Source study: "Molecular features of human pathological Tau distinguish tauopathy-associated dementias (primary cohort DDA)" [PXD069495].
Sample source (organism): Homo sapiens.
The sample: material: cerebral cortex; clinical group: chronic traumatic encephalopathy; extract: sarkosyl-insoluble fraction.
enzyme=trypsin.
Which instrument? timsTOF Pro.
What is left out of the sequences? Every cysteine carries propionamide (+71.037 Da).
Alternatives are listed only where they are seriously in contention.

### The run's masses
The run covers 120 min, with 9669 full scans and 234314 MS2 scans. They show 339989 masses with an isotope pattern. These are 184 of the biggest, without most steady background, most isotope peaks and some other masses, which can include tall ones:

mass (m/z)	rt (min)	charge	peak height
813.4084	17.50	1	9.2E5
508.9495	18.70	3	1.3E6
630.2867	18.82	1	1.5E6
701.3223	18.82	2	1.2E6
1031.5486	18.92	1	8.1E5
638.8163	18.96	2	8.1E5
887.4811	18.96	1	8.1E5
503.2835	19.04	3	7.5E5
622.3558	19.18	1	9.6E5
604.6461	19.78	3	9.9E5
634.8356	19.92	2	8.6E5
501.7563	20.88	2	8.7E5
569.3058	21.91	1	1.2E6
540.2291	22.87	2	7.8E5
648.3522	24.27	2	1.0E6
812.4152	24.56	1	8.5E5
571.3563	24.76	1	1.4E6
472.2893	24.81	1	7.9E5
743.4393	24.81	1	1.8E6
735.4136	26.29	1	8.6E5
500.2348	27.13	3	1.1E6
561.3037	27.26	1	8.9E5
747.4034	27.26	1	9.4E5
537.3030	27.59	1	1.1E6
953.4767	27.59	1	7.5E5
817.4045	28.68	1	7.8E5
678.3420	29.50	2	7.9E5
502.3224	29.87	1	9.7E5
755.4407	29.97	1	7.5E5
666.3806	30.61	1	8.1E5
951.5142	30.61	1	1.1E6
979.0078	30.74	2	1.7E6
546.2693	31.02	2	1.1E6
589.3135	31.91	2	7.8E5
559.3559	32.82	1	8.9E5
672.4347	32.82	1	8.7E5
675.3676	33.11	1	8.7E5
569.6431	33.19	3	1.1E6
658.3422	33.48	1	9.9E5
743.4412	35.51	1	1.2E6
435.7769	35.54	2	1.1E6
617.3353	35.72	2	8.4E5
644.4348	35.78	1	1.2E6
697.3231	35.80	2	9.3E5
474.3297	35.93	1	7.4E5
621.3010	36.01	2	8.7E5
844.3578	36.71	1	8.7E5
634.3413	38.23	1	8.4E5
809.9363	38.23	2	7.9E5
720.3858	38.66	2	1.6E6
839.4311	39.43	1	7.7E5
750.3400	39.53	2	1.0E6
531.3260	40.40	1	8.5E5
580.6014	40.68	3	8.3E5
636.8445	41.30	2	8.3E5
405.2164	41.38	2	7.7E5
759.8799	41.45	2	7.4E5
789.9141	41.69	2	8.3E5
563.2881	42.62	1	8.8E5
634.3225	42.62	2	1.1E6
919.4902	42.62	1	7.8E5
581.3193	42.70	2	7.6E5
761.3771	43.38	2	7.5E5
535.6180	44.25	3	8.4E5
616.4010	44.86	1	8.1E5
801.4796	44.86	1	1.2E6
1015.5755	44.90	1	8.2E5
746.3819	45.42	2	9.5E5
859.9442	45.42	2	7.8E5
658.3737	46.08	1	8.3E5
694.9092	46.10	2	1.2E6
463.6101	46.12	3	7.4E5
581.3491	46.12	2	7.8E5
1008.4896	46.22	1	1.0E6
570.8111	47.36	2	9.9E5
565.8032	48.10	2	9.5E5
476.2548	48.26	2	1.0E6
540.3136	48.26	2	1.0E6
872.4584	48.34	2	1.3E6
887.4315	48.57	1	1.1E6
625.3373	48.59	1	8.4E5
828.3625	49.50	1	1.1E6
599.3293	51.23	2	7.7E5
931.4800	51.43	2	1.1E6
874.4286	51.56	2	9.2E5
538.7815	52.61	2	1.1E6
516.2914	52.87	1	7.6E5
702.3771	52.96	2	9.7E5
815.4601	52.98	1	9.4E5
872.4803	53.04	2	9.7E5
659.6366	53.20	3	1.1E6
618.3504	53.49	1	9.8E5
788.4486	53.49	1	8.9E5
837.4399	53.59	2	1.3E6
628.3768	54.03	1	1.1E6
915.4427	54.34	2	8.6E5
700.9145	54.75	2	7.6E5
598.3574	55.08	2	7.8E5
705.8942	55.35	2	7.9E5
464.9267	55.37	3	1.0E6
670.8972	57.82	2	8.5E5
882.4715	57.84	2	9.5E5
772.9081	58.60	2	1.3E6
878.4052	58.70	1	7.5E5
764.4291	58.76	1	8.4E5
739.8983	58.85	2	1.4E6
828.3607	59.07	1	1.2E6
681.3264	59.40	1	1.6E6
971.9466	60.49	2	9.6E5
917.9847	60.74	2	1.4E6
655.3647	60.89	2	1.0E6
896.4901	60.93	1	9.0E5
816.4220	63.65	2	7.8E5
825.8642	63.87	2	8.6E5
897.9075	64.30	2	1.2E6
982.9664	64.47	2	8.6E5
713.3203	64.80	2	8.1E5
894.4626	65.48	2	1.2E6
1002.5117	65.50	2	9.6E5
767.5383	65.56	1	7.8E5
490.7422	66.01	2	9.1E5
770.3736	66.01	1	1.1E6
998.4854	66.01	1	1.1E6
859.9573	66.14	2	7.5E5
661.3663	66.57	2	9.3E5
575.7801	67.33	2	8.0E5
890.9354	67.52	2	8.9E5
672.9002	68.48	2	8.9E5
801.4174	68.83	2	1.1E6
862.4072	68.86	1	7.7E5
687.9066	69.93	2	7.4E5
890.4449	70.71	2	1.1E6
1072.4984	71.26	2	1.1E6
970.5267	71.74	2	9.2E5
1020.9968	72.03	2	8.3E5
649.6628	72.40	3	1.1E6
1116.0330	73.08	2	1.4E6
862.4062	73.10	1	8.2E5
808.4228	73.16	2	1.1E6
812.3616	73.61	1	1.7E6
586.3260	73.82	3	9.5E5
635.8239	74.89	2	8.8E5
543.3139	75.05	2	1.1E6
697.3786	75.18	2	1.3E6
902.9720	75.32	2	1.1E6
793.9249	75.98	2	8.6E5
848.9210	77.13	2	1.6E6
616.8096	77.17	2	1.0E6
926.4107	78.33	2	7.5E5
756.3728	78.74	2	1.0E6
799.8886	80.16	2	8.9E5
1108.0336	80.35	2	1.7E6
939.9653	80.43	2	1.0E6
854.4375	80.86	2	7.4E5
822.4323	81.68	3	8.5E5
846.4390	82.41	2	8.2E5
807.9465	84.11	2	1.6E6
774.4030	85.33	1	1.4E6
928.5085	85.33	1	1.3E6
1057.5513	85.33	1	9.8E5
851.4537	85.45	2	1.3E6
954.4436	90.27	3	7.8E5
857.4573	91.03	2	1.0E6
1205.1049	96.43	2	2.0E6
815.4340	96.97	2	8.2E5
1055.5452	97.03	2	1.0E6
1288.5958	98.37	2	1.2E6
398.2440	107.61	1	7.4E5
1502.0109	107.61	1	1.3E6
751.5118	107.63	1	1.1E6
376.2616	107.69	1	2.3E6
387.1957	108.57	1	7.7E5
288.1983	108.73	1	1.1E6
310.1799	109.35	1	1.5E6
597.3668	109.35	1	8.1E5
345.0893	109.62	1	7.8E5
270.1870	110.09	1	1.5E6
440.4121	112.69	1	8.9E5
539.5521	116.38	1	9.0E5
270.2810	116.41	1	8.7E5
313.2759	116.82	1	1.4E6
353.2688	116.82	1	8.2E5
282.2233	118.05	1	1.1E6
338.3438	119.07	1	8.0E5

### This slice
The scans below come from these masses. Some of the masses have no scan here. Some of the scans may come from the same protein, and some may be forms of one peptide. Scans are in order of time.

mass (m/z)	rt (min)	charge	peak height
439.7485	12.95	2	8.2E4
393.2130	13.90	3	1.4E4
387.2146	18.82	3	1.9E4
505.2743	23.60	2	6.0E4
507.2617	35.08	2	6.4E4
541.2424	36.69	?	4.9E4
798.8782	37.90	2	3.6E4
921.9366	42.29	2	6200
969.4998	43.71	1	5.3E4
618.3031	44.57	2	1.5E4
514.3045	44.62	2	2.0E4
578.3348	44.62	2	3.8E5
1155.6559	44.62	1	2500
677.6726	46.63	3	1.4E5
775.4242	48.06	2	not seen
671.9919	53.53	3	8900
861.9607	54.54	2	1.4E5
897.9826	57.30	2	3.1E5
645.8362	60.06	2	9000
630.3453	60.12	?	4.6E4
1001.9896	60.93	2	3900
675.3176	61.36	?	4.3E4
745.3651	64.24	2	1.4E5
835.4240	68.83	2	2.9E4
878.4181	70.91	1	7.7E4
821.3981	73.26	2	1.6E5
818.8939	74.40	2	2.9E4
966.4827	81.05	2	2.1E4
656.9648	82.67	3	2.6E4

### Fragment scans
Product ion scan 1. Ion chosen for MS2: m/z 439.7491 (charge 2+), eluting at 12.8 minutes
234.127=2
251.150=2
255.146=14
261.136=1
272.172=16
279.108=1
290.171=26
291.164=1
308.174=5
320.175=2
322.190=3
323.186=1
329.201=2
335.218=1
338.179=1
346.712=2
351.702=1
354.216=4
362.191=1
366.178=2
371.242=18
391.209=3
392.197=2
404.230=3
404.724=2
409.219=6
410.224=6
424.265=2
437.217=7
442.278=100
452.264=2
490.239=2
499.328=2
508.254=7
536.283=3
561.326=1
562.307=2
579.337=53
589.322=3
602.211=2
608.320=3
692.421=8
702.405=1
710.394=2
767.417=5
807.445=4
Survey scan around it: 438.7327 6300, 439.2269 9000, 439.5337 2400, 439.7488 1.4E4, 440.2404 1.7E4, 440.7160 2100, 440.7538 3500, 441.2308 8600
Sequence: ADLHAVPR
P(correct): 99%
Lower-ranked matches: none in contention
Fragment assignments:
251.15 → LH internal
255.15 → y2-17
272.17 → y2
290.17 → y5(2+)
308.17 → HAV internal
322.19 → LHA internal
346.71 → y6(2+)
354.22 → y3-17
366.18 → DLH internal
371.24 → y3
404.23 → y7(2+)
409.22 → a4
424.27 → y4-18
437.22 → b4
442.28 → y4
490.24 → b5-18
508.25 → b5
562.31 → y5-17
579.34 → y5
692.42 → y6
807.45 → y7

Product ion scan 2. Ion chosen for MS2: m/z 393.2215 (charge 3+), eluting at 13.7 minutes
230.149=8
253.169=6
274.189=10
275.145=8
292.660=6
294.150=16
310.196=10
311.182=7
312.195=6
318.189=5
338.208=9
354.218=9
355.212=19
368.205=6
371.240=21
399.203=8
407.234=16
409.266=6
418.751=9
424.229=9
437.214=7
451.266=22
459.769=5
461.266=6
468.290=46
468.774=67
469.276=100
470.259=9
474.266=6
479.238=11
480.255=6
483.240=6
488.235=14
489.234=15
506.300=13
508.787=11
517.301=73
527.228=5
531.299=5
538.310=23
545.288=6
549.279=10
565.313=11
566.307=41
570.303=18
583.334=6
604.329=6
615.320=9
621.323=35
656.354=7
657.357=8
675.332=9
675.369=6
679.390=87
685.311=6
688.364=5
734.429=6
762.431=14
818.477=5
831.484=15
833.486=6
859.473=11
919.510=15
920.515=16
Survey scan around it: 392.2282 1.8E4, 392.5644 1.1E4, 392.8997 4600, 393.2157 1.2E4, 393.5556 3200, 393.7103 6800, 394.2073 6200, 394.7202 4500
Sequence: GSPTRPNPPVR
P(correct): 99%
Lower-ranked matches: none in contention
Fragment assignments:
274.19 → y2
354.22 → y3-17
355.21 → PTR internal
368.21 → RPN internal
371.24 → y3
451.27 → y4-17
459.77 → y8-18(2+)
468.29 → y4
468.77 → y8(2+)
508.79 → y9-17(2+)
517.30 → y9(2+)
565.31 → y5-17
566.31 → PTRPN internal
679.39 → y6
818.48 → y7-17
919.51 → y8-17
920.52 → y8-17 M+1

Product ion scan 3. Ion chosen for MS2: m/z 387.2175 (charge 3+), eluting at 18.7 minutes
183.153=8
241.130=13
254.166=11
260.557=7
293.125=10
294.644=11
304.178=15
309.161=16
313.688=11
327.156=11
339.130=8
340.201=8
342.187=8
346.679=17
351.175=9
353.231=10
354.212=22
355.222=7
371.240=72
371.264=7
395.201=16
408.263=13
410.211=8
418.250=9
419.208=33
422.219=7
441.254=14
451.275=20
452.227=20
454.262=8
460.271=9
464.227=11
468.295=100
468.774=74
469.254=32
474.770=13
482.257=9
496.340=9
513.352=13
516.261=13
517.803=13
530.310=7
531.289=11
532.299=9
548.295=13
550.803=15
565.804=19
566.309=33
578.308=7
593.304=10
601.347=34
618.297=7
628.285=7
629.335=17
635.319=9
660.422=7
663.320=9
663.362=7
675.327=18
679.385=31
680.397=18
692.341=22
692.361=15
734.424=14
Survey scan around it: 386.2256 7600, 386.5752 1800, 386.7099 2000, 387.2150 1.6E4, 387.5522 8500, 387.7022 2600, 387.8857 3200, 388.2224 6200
Compared with scan 2, the neutral mass is about 18.01 Da lighter. Recurring here: scan 2's y3, y4, y6 and y8(2+).
Sequence: GS[Dehydrated]PTRPNPPVR
P(correct): 80%
Lower-ranked matches: GSPT[Dehydrated]RPNPPVR, probability 5%
Fragment assignments for the first candidate:
241.13 → b5(2+)
340.20 → y6(2+)
346.68 → b7(2+)
353.23 → y3-18
354.21 → y3-17
371.24 → y3
395.20 → b8(2+)
418.25 → y7(2+)
451.28 → y4-17
464.23 → b5-17
468.30 → y4
468.77 → y8(2+)
469.25 → TRPN internal
566.31 → PTRPN internal
578.31 → b6
663.36 → PTRPNP internal
675.33 → b7-17
679.39 → y6
692.34 → b7

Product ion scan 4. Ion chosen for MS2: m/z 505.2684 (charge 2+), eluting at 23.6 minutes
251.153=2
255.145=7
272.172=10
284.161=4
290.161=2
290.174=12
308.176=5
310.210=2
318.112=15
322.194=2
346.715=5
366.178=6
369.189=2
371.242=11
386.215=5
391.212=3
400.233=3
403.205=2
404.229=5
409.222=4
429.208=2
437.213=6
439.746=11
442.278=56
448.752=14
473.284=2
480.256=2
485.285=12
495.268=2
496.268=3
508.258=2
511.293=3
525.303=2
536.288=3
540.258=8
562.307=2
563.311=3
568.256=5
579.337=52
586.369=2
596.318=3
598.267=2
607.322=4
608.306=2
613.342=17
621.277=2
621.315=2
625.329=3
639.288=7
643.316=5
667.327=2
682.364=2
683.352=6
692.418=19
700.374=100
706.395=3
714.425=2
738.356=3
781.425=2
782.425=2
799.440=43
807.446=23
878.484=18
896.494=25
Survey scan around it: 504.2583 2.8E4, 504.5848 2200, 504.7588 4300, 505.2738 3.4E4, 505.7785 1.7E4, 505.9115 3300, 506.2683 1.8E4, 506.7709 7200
Against scan 1, the neutral mass is about 131.04 Da heavier. The peaks in common include scan 1's y3, y4, y5, y5(2+), y6, y6(2+), y7 and y7(2+). Shifted by that mass: that scan's b4 to 568.26 (b5 here), b5 to 639.29 (b6 here).
Sequence: MADLHAVPR
P(correct): 99%
Lower-ranked matches: none in contention
Fragment assignments:
255.15 → y2-17
272.17 → y2
290.17 → y5(2+)
318.11 → b3
346.72 → y6(2+)
366.18 → DLH internal
371.24 → y3
404.23 → y7(2+)
437.21 → ADLH internal
439.75 → y8(2+)
442.28 → y4
496.27 → prec-18(2+)
540.26 → a5
562.31 → y5-17
568.26 → b5
579.34 → y5
621.28 → b6-18
639.29 → b6
692.42 → y6
738.36 → b7
807.45 → y7
878.48 → y8

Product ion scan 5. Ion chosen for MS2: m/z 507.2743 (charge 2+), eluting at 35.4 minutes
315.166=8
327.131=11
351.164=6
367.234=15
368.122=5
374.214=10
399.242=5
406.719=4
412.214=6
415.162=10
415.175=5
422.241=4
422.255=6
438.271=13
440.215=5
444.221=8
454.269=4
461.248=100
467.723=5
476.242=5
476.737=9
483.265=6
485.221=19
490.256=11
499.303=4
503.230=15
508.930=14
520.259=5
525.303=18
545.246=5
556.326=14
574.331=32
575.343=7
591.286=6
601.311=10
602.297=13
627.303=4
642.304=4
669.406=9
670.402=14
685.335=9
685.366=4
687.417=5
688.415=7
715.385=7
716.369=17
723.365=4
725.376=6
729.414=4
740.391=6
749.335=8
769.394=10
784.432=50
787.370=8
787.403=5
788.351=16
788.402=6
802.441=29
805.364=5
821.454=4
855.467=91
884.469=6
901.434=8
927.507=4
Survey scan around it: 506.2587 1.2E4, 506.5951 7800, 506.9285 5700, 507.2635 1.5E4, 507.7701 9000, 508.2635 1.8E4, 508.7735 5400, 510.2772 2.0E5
Sequence: SAAD[Dehydrated]LISQAR
P(correct): 85%
Lower-ranked matches: none in contention
Fragment assignments:
327.13 → b4
374.21 → y3
440.22 → b5
444.22 → y4-17
461.25 → y4
556.33 → y5-18
574.33 → y5
669.41 → y6-18
687.42 → y6
784.43 → y7
855.47 → y8

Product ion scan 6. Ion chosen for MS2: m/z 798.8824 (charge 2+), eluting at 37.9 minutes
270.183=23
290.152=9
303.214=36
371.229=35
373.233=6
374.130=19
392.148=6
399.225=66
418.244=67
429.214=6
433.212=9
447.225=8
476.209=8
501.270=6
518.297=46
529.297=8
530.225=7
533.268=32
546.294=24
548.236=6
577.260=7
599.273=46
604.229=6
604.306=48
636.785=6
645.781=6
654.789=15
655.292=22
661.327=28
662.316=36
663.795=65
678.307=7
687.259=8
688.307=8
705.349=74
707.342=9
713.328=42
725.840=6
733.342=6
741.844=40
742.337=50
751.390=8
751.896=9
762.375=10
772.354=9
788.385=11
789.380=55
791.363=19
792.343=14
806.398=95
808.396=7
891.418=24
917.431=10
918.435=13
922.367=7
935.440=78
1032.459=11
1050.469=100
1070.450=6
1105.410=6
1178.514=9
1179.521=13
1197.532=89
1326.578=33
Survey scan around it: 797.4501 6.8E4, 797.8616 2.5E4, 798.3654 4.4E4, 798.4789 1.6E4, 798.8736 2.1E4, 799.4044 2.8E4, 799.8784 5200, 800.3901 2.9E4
Sequence: LGVEFDETTADDRK isolated at M+1
P(correct): 90%
Lower-ranked matches: none in contention
Fragment assignments:
270.18 → b3
303.21 → y2
371.23 → a4
392.15 → EFD internal
399.23 → b4
418.24 → y3
518.30 → a5
533.27 → y4
546.29 → b5
599.27 → y10(2+)
604.31 → y5
654.79 → y11-18(2+)
655.29 → y11-17(2+)
661.33 → b6
663.80 → y11(2+)
705.35 → y6
713.33 → y12(2+)
741.84 → y13(2+)
772.35 → b7-18
788.39 → y7-18
789.38 → prec-18(2+)
806.40 → y7
891.42 → b8
917.43 → y8-18
918.44 → y8-18 M+1
935.44 → y8
1032.46 → y9-18
1050.47 → y9
1178.51 → b11
1179.52 → y10-18
1197.53 → y10
1326.58 → y11

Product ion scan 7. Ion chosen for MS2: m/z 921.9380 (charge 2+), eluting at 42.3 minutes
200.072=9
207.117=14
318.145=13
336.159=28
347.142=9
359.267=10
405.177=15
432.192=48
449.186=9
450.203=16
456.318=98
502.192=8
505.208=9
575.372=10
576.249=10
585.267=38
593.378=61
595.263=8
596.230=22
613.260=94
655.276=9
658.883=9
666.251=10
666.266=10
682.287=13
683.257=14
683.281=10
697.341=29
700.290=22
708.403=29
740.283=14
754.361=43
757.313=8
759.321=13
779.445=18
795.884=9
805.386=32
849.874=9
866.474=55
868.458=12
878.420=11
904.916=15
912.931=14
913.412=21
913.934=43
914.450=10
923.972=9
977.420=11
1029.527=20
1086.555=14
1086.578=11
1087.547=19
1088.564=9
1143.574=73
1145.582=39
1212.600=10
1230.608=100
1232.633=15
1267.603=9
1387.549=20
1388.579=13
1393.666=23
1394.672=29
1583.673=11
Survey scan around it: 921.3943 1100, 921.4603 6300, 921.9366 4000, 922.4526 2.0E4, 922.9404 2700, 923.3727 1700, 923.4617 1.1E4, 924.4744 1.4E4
Sequence: SFTNYSGGYSADHPVIK
P(correct): 99%
Lower-ranked matches: none in contention
Fragment assignments:
318.15 → b3-18
336.16 → b3
359.27 → y3
432.19 → b4-18
450.20 → b4
456.32 → y4
585.27 → a5
593.38 → y5
596.23 → b5-17
613.26 → b5
682.29 → b6-18
683.26 → b6-17
697.34 → y13(2+)
700.29 → b6
708.40 → y6
740.28 → b7-17
754.36 → y14(2+)
757.31 → b7
779.45 → y7
795.88 → y15-18(2+)
866.47 → y8
878.42 → y16(2+)
912.93 → prec-18(2+)
913.41 → prec-17(2+)
1029.53 → y9
1086.56 → y10
1143.57 → y11
1212.60 → y12-18
1230.61 → y12
1387.55 → b13
1393.67 → y13
1394.67 → y13 M+1
1583.67 → b15

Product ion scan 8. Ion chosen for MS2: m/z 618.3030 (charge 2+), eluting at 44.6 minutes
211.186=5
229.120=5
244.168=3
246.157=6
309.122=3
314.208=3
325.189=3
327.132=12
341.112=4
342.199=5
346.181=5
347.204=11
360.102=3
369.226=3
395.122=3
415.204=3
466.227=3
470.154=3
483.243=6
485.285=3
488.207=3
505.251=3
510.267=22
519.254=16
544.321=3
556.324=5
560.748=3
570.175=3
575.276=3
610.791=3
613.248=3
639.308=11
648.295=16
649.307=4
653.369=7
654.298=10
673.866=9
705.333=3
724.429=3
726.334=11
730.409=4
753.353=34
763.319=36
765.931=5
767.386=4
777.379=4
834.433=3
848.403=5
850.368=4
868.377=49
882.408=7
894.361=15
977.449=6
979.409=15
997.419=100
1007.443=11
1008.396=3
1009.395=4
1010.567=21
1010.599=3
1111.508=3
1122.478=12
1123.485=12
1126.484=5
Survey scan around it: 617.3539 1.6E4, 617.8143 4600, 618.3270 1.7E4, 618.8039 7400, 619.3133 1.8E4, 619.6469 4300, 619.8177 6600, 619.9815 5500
Sequence: [Delta:H(2)C(2)]-VIEDNEYTAR
P(correct): 85%
Lower-ranked matches: none in contention
Fragment assignments:
246.16 → y2
347.20 → y3
483.24 → b4
510.27 → y4
639.31 → y5
726.33 → b6
753.35 → y6
850.37 → y7-18
868.38 → y7
979.41 → y8-18
997.42 → y8

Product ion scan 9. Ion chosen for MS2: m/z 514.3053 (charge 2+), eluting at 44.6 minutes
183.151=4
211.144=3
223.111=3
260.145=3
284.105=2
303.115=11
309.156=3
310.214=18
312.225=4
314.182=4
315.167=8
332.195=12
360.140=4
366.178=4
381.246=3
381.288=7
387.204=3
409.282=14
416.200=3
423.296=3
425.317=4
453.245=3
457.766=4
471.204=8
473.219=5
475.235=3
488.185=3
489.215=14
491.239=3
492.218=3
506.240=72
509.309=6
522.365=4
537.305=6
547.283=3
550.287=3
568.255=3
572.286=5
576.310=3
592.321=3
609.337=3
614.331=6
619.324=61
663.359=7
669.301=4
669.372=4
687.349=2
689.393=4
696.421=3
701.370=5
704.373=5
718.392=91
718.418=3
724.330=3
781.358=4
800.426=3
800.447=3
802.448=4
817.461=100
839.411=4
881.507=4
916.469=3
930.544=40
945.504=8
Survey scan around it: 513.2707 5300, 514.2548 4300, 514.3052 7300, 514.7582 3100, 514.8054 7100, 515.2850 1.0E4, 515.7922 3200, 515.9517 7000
Sequence: PLVVICQGK
P(correct): 99%
Lower-ranked matches: none in contention
Fragment assignments:
183.15 → a2
211.14 → b2
303.12 → CQ internal
310.21 → b3
314.18 → y3-18
315.17 → y3-17
332.20 → y3
381.29 → a4
387.20 → VIC internal
409.28 → b4
473.22 → ICQG internal
489.22 → y4-17
506.24 → y4
522.37 → b5
619.32 → y5
701.37 → y6-17
718.39 → y6
800.43 → y7-17
817.46 → y7
930.54 → y8

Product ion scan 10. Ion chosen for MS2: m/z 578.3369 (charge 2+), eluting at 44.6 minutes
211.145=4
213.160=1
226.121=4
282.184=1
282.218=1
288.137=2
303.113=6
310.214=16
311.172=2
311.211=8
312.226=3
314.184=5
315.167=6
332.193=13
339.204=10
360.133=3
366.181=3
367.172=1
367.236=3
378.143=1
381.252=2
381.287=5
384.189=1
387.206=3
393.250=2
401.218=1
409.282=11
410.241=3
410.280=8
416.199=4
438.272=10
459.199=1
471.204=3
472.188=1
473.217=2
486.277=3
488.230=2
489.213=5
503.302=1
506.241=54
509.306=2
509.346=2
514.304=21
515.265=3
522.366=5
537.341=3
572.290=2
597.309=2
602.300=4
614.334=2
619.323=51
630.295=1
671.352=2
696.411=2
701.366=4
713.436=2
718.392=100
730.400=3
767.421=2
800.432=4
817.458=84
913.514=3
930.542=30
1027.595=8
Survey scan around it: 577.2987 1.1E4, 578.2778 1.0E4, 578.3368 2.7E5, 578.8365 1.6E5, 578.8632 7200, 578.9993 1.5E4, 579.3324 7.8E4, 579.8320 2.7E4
Relative to scan 9, this peptide measures about 128.06 Da heavier. The two peak together, so the shorter may have broken off the longer in the ion source. Recurring here: scan 9's y3, y4, y5, y6, y7 and y8. Moved by the same mass: that scan's b2 to 339.20 (b4 here), b3 to 438.27 (b5 here), b4 to 537.34 (b6 here).
Sequence: GAPLVVICQGK
P(correct): 99%
Lower-ranked matches: none in contention
Fragment assignments:
211.15 → PL internal
213.16 → LV internal
226.12 → b3
282.18 → APL internal
288.14 → IC internal
303.11 → CQ internal
310.21 → PLV internal
311.21 → a4
312.23 → LVV internal
314.18 → y3-18
315.17 → y3-17
332.19 → y3
339.20 → b4
360.13 → CQG internal
381.25 → APLV internal
387.21 → VIC internal
409.28 → PLVV internal
410.28 → a5
416.20 → ICQ internal
438.27 → b5
473.22 → ICQG internal
486.28 → VVIC internal
488.23 → y4-18
489.21 → y4-17
506.24 → y4
509.35 → a6
514.30 → y9(2+)
515.27 → VICQ internal
522.37 → PLVVI internal
537.34 → b6
602.30 → y5-17
619.32 → y5
696.41 → PLVVIC internal
701.37 → y6-17
718.39 → y6
800.43 → y7-17
817.46 → y7
913.51 → y8-17
930.54 → y8
1027.60 → y9

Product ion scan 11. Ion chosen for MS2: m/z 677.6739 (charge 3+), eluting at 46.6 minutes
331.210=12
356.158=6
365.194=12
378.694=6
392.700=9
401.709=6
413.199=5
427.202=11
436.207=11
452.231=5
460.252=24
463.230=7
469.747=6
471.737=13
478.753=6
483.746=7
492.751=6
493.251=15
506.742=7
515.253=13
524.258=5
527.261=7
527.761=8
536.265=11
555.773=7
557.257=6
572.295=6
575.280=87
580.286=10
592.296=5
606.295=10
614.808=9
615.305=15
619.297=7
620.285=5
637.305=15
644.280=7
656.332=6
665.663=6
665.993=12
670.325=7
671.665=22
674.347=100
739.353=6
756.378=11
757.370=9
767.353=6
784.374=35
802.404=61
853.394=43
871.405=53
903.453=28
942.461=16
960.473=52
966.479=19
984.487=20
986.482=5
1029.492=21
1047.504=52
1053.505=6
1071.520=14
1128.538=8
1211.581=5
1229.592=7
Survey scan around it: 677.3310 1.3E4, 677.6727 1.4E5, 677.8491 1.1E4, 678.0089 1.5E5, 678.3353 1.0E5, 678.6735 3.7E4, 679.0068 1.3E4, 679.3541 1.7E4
Sequence: NLHQSGFSLSGTQVDEGVR
P(correct): 99%
Lower-ranked matches: none in contention
Fragment assignments:
331.21 → y3
365.19 → b3
392.70 → y7-18(2+)
401.71 → y7(2+)
427.20 → b8-18(2+)
436.21 → b8(2+)
452.23 → y8(2+)
460.25 → y4
471.74 → y9-18(2+)
483.75 → b9-18(2+)
492.75 → b9(2+)
493.25 → b4
515.25 → y10-18(2+)
524.26 → y10(2+)
527.26 → b10-18(2+)
527.76 → b10-18(2+) M+1
536.27 → b10(2+)
555.77 → b11-18(2+)
575.28 → y5
580.29 → b5
606.30 → b12-18(2+)
615.31 → b12(2+)
619.30 → b6-18
620.29 → b6-17
637.31 → b6
656.33 → y6-18
670.33 → b13-18(2+)
671.67 → prec-18(3+)
674.35 → y6
756.38 → a7
767.35 → b7-17
784.37 → b7
802.40 → y7
853.39 → b8-18
871.41 → b8
903.45 → y8
942.46 → y9-18
960.47 → y9
966.48 → b9-18
984.49 → b9
1029.49 → y10-18
1047.50 → y10
1053.51 → b10-18
1071.52 → b10
1128.54 → b11
1211.58 → b12-18
1229.59 → b12

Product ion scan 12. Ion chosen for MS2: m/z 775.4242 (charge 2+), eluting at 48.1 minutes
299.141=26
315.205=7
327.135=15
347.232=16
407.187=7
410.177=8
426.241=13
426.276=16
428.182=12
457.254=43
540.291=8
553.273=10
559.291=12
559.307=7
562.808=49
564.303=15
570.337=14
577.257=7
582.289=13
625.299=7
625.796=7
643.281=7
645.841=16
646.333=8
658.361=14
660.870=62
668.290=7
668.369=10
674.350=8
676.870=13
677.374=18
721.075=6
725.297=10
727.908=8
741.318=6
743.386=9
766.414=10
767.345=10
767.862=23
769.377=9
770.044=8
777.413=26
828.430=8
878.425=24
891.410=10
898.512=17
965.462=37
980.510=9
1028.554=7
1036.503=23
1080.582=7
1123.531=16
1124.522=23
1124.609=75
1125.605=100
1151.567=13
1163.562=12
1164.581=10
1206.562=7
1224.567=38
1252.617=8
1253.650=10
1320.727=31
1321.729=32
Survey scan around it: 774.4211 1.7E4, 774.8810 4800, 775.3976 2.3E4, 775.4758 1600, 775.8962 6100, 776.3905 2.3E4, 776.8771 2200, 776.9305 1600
Sequence: TQPVPESQLLPGQR
P(correct): 90%
Lower-ranked matches: none in contention
Fragment assignments:
426.24 → b4
457.25 → y4
562.81 → y10(2+)
570.34 → y5
660.87 → y12(2+)
766.41 → prec-18(2+)
898.51 → y8
980.51 → b9
1124.61 → y10
1125.61 → y10 M+1
1320.73 → y12
1321.73 → y12 M+1
Another precursor seems to contribute: YYTSASGDEMVSLK, 2+, precursor 775.86. Ions: b2 327.14, y3 347.23, b3 428.18, y9 965.46, y10 1036.50, y11 1123.53

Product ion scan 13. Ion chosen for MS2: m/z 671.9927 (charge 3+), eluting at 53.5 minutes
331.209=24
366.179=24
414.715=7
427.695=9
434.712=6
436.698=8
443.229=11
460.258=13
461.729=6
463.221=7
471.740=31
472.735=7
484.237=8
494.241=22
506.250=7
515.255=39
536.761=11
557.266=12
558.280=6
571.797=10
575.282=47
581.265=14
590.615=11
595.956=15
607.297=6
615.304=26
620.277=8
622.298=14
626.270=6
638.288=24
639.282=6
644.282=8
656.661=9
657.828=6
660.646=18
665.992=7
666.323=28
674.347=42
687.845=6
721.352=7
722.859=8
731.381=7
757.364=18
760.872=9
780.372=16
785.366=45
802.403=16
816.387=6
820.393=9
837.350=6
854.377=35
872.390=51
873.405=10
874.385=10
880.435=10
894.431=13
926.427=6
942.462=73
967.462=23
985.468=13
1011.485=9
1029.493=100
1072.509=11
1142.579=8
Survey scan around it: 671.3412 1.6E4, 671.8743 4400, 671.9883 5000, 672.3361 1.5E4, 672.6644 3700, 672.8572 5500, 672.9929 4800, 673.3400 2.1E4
Sequence: N[Ammonia-loss]LHQSGFSLSGTQVDEGVR
P(correct): 25%
Lower-ranked matches: NLHQ[Ammonia-loss]SGFSLSGTQVDEGVR, probability 15%
Fragment assignments for the first candidate:
331.21 → y3
427.70 → b8(2+)
443.23 → y4-17
460.26 → y4
471.74 → y9-18(2+)
484.24 → b9(2+)
515.26 → y10-18(2+)
557.27 → y5-18
571.80 → y11-18(2+)
575.28 → y5
615.30 → y12-18(2+)
620.28 → b6
665.99 → prec-18(3+)
666.32 → prec-17(3+)
674.35 → y6
760.87 → y15-18(2+)
785.37 → y7-17
802.40 → y7
837.35 → b8-17
854.38 → b8
942.46 → y9-18
967.46 → b9
1029.49 → y10-18
1142.58 → y11-18

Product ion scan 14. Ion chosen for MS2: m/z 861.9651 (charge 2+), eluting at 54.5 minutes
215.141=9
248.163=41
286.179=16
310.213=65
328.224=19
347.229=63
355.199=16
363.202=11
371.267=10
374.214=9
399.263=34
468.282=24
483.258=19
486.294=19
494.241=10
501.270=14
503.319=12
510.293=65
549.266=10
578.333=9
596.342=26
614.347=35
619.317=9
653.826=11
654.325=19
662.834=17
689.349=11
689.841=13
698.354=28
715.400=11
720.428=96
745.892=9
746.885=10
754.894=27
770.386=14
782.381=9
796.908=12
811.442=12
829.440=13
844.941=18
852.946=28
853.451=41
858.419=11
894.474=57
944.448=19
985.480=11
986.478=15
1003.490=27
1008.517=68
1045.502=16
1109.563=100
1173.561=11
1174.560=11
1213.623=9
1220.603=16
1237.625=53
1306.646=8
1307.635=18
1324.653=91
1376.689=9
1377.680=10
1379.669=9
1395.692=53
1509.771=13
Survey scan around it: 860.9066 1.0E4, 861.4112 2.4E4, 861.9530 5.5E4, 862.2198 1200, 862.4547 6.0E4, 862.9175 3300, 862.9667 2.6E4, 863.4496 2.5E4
Sequence: ITIASQTNCPLYVTK
P(correct): 99%
Lower-ranked matches: none in contention
Fragment assignments:
215.14 → b2
248.16 → y2
310.21 → b3-18
328.22 → b3
347.23 → y3
371.27 → a4
399.26 → b4
468.28 → b5-18
486.29 → b5
510.29 → y4
596.34 → b6-18
614.35 → b6
619.32 → y10(2+)
653.83 → y11-18(2+)
654.33 → y11-17(2+)
662.83 → y11(2+)
689.35 → y12-18(2+)
689.84 → y12-17(2+)
698.35 → y12(2+)
715.40 → b7
720.43 → y6
745.89 → y13-18(2+)
754.89 → y13(2+)
796.91 → y14-17(2+)
811.44 → b8-18
829.44 → b8
852.95 → prec-18(2+)
853.45 → prec-17(2+)
894.47 → y7
985.48 → b9-18
986.48 → b9-17
1003.49 → b9
1008.52 → y8
1109.56 → y9
1213.62 → b11
1220.60 → y10-17
1237.63 → y10
1306.65 → y11-18
1307.64 → y11-17
1324.65 → y11
1376.69 → b12
1377.68 → y12-18
1395.69 → y12

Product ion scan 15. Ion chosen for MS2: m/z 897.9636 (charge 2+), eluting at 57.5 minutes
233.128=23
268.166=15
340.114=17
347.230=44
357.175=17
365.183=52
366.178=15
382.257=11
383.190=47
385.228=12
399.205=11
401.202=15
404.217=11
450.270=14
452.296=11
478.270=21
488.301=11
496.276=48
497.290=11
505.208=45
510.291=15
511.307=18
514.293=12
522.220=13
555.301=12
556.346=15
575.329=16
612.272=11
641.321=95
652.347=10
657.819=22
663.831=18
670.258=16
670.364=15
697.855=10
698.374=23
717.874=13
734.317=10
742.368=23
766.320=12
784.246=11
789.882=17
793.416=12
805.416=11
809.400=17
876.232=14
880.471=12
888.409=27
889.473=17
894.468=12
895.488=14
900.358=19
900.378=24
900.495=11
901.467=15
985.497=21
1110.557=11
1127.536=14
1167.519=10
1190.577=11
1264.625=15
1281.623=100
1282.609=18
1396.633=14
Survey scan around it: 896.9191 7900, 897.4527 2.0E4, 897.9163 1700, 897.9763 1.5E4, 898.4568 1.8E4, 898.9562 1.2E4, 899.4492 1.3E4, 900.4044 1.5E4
Sequence: not identified

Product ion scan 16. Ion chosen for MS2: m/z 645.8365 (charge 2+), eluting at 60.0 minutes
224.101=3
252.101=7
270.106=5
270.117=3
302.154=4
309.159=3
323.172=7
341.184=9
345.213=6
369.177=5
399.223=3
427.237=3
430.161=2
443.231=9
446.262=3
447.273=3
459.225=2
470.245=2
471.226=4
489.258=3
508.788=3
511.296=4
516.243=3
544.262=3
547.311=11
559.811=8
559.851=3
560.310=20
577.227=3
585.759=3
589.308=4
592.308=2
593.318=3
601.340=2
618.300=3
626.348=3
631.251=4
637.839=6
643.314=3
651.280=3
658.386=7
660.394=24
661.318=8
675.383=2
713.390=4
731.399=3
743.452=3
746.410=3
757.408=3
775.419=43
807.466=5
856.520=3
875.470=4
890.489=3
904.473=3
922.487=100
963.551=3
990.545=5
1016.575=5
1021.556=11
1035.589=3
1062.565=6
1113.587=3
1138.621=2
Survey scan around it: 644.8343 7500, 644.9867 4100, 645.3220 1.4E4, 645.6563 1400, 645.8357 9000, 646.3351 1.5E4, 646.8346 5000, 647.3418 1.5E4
Sequence: DGPVFDLTTTPK
P(correct): 99%
Lower-ranked matches: none in contention
Fragment assignments:
252.10 → b3-18
270.11 → b3
341.18 → a4
345.21 → y3
369.18 → b4
446.26 → y4
459.23 → PVFD internal
516.24 → b5
547.31 → y5
559.81 → y10(2+)
660.39 → y6
757.41 → y7-18
775.42 → y7
904.47 → y8-18
922.49 → y8
1021.56 → y9

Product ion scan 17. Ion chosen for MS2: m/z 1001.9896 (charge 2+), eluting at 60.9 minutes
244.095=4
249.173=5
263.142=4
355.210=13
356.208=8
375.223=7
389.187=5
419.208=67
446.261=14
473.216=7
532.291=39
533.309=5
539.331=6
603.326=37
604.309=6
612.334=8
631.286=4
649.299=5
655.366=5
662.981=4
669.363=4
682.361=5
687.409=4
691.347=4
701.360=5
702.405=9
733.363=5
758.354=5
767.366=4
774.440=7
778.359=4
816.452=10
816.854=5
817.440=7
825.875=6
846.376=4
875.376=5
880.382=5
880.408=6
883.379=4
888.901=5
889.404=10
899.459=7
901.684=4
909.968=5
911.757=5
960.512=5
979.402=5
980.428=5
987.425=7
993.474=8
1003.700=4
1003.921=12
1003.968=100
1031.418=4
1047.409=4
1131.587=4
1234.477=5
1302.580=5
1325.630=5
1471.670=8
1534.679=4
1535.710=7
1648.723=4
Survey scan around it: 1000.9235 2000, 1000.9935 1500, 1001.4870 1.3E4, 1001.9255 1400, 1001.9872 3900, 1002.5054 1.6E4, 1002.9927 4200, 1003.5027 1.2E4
Sequence: LLQNCNDDSLNVALPM[Oxidation]R
P(correct): 99%
Lower-ranked matches: none in contention
Fragment assignments:
355.21 → y3-64
419.21 → y3
532.29 → y4
539.33 → y5-64
603.33 → y5
702.41 → y6
816.45 → y7
880.38 → y15-17(2+)
888.90 → y15(2+)
987.43 → b8
993.47 → prec-17(2+)
1131.59 → y10
1471.67 → b13
1534.68 → y13
1648.72 → y14

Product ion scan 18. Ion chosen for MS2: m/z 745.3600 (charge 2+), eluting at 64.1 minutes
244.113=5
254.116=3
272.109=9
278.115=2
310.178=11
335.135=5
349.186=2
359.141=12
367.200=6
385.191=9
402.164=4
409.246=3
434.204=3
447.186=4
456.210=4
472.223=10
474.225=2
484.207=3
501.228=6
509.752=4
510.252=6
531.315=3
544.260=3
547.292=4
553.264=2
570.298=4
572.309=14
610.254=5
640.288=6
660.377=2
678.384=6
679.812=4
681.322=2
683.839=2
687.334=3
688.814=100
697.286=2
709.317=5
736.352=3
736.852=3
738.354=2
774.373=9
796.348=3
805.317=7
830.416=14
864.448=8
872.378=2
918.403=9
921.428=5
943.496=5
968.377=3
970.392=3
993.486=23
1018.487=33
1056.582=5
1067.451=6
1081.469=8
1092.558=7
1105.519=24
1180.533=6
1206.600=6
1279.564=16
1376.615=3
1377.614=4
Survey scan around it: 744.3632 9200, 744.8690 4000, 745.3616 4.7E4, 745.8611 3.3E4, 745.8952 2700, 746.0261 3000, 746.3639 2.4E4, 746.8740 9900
Sequence: IPCSPFSDYVYK
P(correct): 99%
Lower-ranked matches: none in contention
Fragment assignments:
244.11 → PC-28 internal
272.11 → PC internal
310.18 → y2
359.14 → PCS internal
385.19 → b3
409.25 → y3
447.19 → PFSD internal
472.22 → b4
501.23 → y8-17(2+)
509.75 → y8(2+)
544.26 → y9-18(2+)
553.26 → y9(2+)
572.31 → y4
610.25 → PFSDY internal
640.29 → y10(2+)
679.81 → y11-18(2+)
687.33 → y5
688.81 → y11(2+)
709.32 → PFSDYV internal
736.35 → prec-18(2+)
736.85 → prec-17(2+)
774.37 → y6
918.40 → b8
921.43 → y7
1018.49 → y8
1081.47 → b9
1105.52 → y9
1180.53 → b10
1279.56 → y10
1376.62 → y11
1377.61 → y11 M+1

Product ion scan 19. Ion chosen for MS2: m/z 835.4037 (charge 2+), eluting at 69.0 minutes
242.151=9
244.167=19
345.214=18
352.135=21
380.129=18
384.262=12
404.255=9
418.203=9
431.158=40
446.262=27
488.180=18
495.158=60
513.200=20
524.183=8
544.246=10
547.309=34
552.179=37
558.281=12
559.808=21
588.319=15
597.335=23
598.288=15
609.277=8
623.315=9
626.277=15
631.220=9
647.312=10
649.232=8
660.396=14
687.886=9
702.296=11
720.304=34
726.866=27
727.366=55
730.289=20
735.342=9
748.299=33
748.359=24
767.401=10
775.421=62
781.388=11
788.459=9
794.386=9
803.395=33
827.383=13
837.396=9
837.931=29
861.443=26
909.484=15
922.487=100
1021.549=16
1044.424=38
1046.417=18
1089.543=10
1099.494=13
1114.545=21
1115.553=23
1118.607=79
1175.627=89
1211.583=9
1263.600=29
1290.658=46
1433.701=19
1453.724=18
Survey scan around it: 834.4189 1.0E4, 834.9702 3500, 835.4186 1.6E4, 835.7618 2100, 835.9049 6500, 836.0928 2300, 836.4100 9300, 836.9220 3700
Against scan 16, the neutral mass is about 379.13 Da heavier. The peaks in common include scan 16's y3, y4, y5, y6, y7, y8, y9 and y10(2+). Shifted by that mass: scan 16's b3 to 649.23 (b6 here), b4 to 748.30 (b7 here).
Sequence: [Formyl]-GMYDGPVFDLTTTPK
P(correct): 90%
Lower-ranked matches: none in contention
Fragment assignments:
244.17 → y2
345.21 → y3
352.14 → a3
380.13 → b3
446.26 → y4
495.16 → b4
524.18 → a5
547.31 → y5
552.18 → b5
559.81 → y10(2+)
588.32 → y11(2+)
631.22 → b6-18
649.23 → b6
660.40 → y6
720.30 → a7
727.37 → y13(2+)
730.29 → b7-18
748.30 → b7
775.42 → y7
922.49 → y8
1021.55 → y9
1118.61 → y10
1175.63 → y11
1290.66 → y12
1453.72 → y13

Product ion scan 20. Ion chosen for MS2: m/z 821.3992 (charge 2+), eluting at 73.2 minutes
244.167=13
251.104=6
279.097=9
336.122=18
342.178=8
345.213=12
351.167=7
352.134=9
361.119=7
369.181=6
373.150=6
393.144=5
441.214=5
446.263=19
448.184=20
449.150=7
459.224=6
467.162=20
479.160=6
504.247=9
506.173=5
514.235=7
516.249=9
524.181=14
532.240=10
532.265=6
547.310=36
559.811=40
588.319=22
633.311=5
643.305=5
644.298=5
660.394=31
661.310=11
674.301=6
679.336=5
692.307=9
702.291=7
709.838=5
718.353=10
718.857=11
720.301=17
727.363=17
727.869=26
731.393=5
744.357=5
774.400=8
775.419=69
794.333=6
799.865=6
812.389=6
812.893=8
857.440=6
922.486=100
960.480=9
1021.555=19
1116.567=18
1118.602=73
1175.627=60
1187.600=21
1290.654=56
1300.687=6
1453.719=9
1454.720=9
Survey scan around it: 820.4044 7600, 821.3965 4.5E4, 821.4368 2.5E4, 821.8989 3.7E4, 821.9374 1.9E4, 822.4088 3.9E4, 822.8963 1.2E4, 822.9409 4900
Compared with scan 19, the neutral mass is about 28.01 Da lighter. Recurring here: scan 19's y9, y10, y10(2+), y11, y11(2+), y12, y13 and y13(2+). Moved by the same mass: that scan's b5 to 524.18, b7 to 720.30.
Sequence: GMYDGPVFDLTTTPK
P(correct): 99%
Lower-ranked matches: none in contention
Fragment assignments:
244.17 → y2
251.10 → YD-28 internal
279.10 → YD internal
336.12 → YDG internal
345.21 → y3
352.13 → b3
446.26 → y4
449.15 → b4-18
459.22 → PVFD internal
467.16 → b4
506.17 → b5-18
524.18 → b5
547.31 → y5
559.81 → y10(2+)
588.32 → y11(2+)
660.39 → y6
692.31 → a7
702.29 → b7-18
718.35 → y13-18(2+)
718.86 → y13-17(2+)
720.30 → b7
727.36 → y13(2+)
727.87 → y13(2+) M+1
775.42 → y7
812.39 → prec-18(2+)
812.89 → prec-18(2+) M+1
922.49 → y8
1021.56 → y9
1118.60 → y10
1175.63 → y11
1290.65 → y12
1453.72 → y13
1454.72 → y13 M+1

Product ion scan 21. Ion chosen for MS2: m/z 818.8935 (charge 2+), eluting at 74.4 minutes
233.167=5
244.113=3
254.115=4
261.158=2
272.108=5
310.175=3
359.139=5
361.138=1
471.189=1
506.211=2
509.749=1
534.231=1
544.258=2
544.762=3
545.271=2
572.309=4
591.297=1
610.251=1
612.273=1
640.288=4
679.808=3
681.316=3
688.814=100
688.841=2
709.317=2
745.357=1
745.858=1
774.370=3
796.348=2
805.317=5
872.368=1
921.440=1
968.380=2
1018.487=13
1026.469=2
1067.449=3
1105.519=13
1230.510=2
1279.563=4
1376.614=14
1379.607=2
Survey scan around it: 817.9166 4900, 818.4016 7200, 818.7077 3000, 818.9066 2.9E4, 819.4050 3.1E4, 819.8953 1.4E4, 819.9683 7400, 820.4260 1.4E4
Against scan 18, the neutral mass is about 147.07 Da heavier. Recurring here: that scan's y7, y8, y8(2+), y9, y10, y10(2+), y11 and y11(2+).
Sequence: FIPCSPFSDYVYK
P(correct): 99%
Lower-ranked matches: none in contention
Fragment assignments:
233.17 → a2
244.11 → PC-28 internal
261.16 → b2
272.11 → PC internal
310.18 → y2
359.14 → PCS internal
506.21 → CSPF internal
509.75 → y8(2+)
544.26 → y9-18(2+)
572.31 → y4
610.25 → PFSDY internal
640.29 → y10(2+)
679.81 → y11-18(2+)
688.81 → y11(2+)
709.32 → PFSDYV internal
745.36 → y12(2+)
745.86 → y12(2+) M+1
774.37 → y6
921.44 → y7
1018.49 → y8
1105.52 → y9
1279.56 → y10
1376.61 → y11

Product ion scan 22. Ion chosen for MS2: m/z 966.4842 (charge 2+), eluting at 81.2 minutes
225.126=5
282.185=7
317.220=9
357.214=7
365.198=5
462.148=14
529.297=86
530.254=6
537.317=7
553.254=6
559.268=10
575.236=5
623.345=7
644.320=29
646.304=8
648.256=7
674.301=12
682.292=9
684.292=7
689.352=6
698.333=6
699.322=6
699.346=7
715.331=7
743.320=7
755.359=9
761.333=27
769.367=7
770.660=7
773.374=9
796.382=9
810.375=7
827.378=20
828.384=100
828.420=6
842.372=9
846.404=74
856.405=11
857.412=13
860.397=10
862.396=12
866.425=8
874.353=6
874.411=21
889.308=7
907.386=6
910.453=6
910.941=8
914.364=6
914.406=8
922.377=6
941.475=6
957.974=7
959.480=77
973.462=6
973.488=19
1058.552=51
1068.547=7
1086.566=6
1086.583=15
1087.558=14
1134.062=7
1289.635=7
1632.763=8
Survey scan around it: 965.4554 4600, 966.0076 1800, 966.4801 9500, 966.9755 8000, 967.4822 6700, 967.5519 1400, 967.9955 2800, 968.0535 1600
Sequence: ISVGSDSDLVIW[Oxidation]DPDAVK
P(correct): 90%
Lower-ranked matches: none in contention
Fragment assignments:
282.19 → b3-18
317.22 → y3
357.21 → b4
529.30 → y5
559.27 → b6
644.32 → y6
646.30 → b7
743.32 → b8-18
761.33 → b8
828.38 → y7-18
846.40 → y7
856.41 → b9-18
857.41 → y16-18(2+)
866.43 → y16(2+)
874.41 → b9
941.48 → y8-18
957.97 → prec-17(2+)
959.48 → y8
973.49 → b10
1058.55 → y9
1068.55 → b11-18
1086.57 → b11
1632.76 → y15

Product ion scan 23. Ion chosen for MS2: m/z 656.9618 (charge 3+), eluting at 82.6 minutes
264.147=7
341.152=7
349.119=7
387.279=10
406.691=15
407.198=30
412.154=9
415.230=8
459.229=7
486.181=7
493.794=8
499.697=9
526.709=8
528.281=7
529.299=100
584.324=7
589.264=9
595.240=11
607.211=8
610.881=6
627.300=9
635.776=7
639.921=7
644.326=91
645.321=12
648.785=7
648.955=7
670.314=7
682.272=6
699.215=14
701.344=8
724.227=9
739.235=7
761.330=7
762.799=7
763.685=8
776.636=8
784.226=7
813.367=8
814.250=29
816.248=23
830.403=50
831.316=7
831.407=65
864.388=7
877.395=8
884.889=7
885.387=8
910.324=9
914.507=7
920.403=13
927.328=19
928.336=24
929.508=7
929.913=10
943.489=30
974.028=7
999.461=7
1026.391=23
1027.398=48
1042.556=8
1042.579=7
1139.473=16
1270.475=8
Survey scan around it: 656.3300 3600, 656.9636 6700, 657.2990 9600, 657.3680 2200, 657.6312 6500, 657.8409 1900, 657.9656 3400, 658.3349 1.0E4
Sequence: ISVGSDSDLVIWDPDAVK with an iron(III) ion in place of three protons (+52.911 Da) (unlocalised)
P(correct): 40%
Lower-ranked matches: none in contention
Fragment assignments:
407.20 → y7-17(2+)
529.30 → y5
627.30 → y6-17
644.33 → y6
699.22 → b7
813.37 → y7-17
814.25 → b8
830.40 → y7
884.89 → y16(2+)
885.39 → y16(2+) M+1
927.33 → b9
943.49 → y8
1026.39 → b10
1042.56 → y9
1139.47 → b11

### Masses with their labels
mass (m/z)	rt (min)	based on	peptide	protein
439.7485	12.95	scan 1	ADLHAVPR	DPYSL3
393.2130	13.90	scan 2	GSPTRPNPPVR	DPYSL3
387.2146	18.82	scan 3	GS[Dehydrated]PTRPNPPVR (site uncertain)	DPYSL3
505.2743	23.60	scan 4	MADLHAVPR	DPYSL3
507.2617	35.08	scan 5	SAAD[Dehydrated]LISQAR	DPYSL3
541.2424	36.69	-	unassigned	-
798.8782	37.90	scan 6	LGVEFDETTADDRK isolated at M+1	FABP3
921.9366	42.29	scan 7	SFTNYSGGYSADHPVIK	UBE3C
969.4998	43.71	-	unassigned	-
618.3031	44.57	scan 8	[Delta:H(2)C(2)]-VIEDNEYTAR	LYN (or a close relative)
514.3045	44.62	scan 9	PLVVICQGK	DPYSL3
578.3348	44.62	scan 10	GAPLVVICQGK	DPYSL3
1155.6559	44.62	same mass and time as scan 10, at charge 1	GAPLVVICQGK	DPYSL3
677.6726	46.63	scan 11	NLHQSGFSLSGTQVDEGVR	DPYSL3
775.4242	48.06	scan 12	TQPVPESQLLPGQR	LYN
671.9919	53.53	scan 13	N[Ammonia-loss]LHQSGFSLSGTQVDEGVR (only a guess)	DPYSL3, if the peptide is right
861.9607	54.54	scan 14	ITIASQTNCPLYVTK	DPYSL3
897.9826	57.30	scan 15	unassigned	-
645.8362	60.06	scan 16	DGPVFDLTTTPK	DPYSL3
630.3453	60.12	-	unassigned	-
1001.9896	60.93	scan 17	LLQNCNDDSLNVALPM[Oxidation]R	UBE3C
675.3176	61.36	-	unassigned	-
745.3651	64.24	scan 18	IPCSPFSDYVYK	DPYSL3
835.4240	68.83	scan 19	[Formyl]-GMYDGPVFDLTTTPK	DPYSL3
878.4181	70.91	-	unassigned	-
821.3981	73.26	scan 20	GMYDGPVFDLTTTPK	DPYSL3
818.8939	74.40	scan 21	FIPCSPFSDYVYK	DPYSL3
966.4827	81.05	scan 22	ISVGSDSDLVIW[Oxidation]DPDAVK	DPYSL3
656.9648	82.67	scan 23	ISVGSDSDLVIWDPDAVK and an iron(III) ion in place of three protons (+52.911 Da), position not fixed by the fragments (only a guess)	DPYSL3, if the peptide is right

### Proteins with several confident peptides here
- Scans 1, 2, 3, 4, 5, 9, 10, 11, 14, 16, 18, 19, 20, 21 and 22: 13 peptides of Dihydropyrimidinase-related protein 3 (DPYSL3, Q14195). These scans cover residues 240-254, 259-268, 401-418, 441-451, 468-480, 488-511 and 521-550 of its 570 residues. Scans 13 and 23 may belong here too.
- Scans 7 and 17: 2 peptides of Ubiquitin-protein ligase E3C (UBE3C, Q15386). These scans cover residues 154-170 and 978-994 of its 1083 residues.
- Scans 8 and 12: 2 peptides of Isoform 2 of Tyrosine-protein kinase Lyn (LYN, P07948-2). These scans cover residues 21-34 and 370-379 of its 491 residues. 1 of the peptides could also come from a close relative.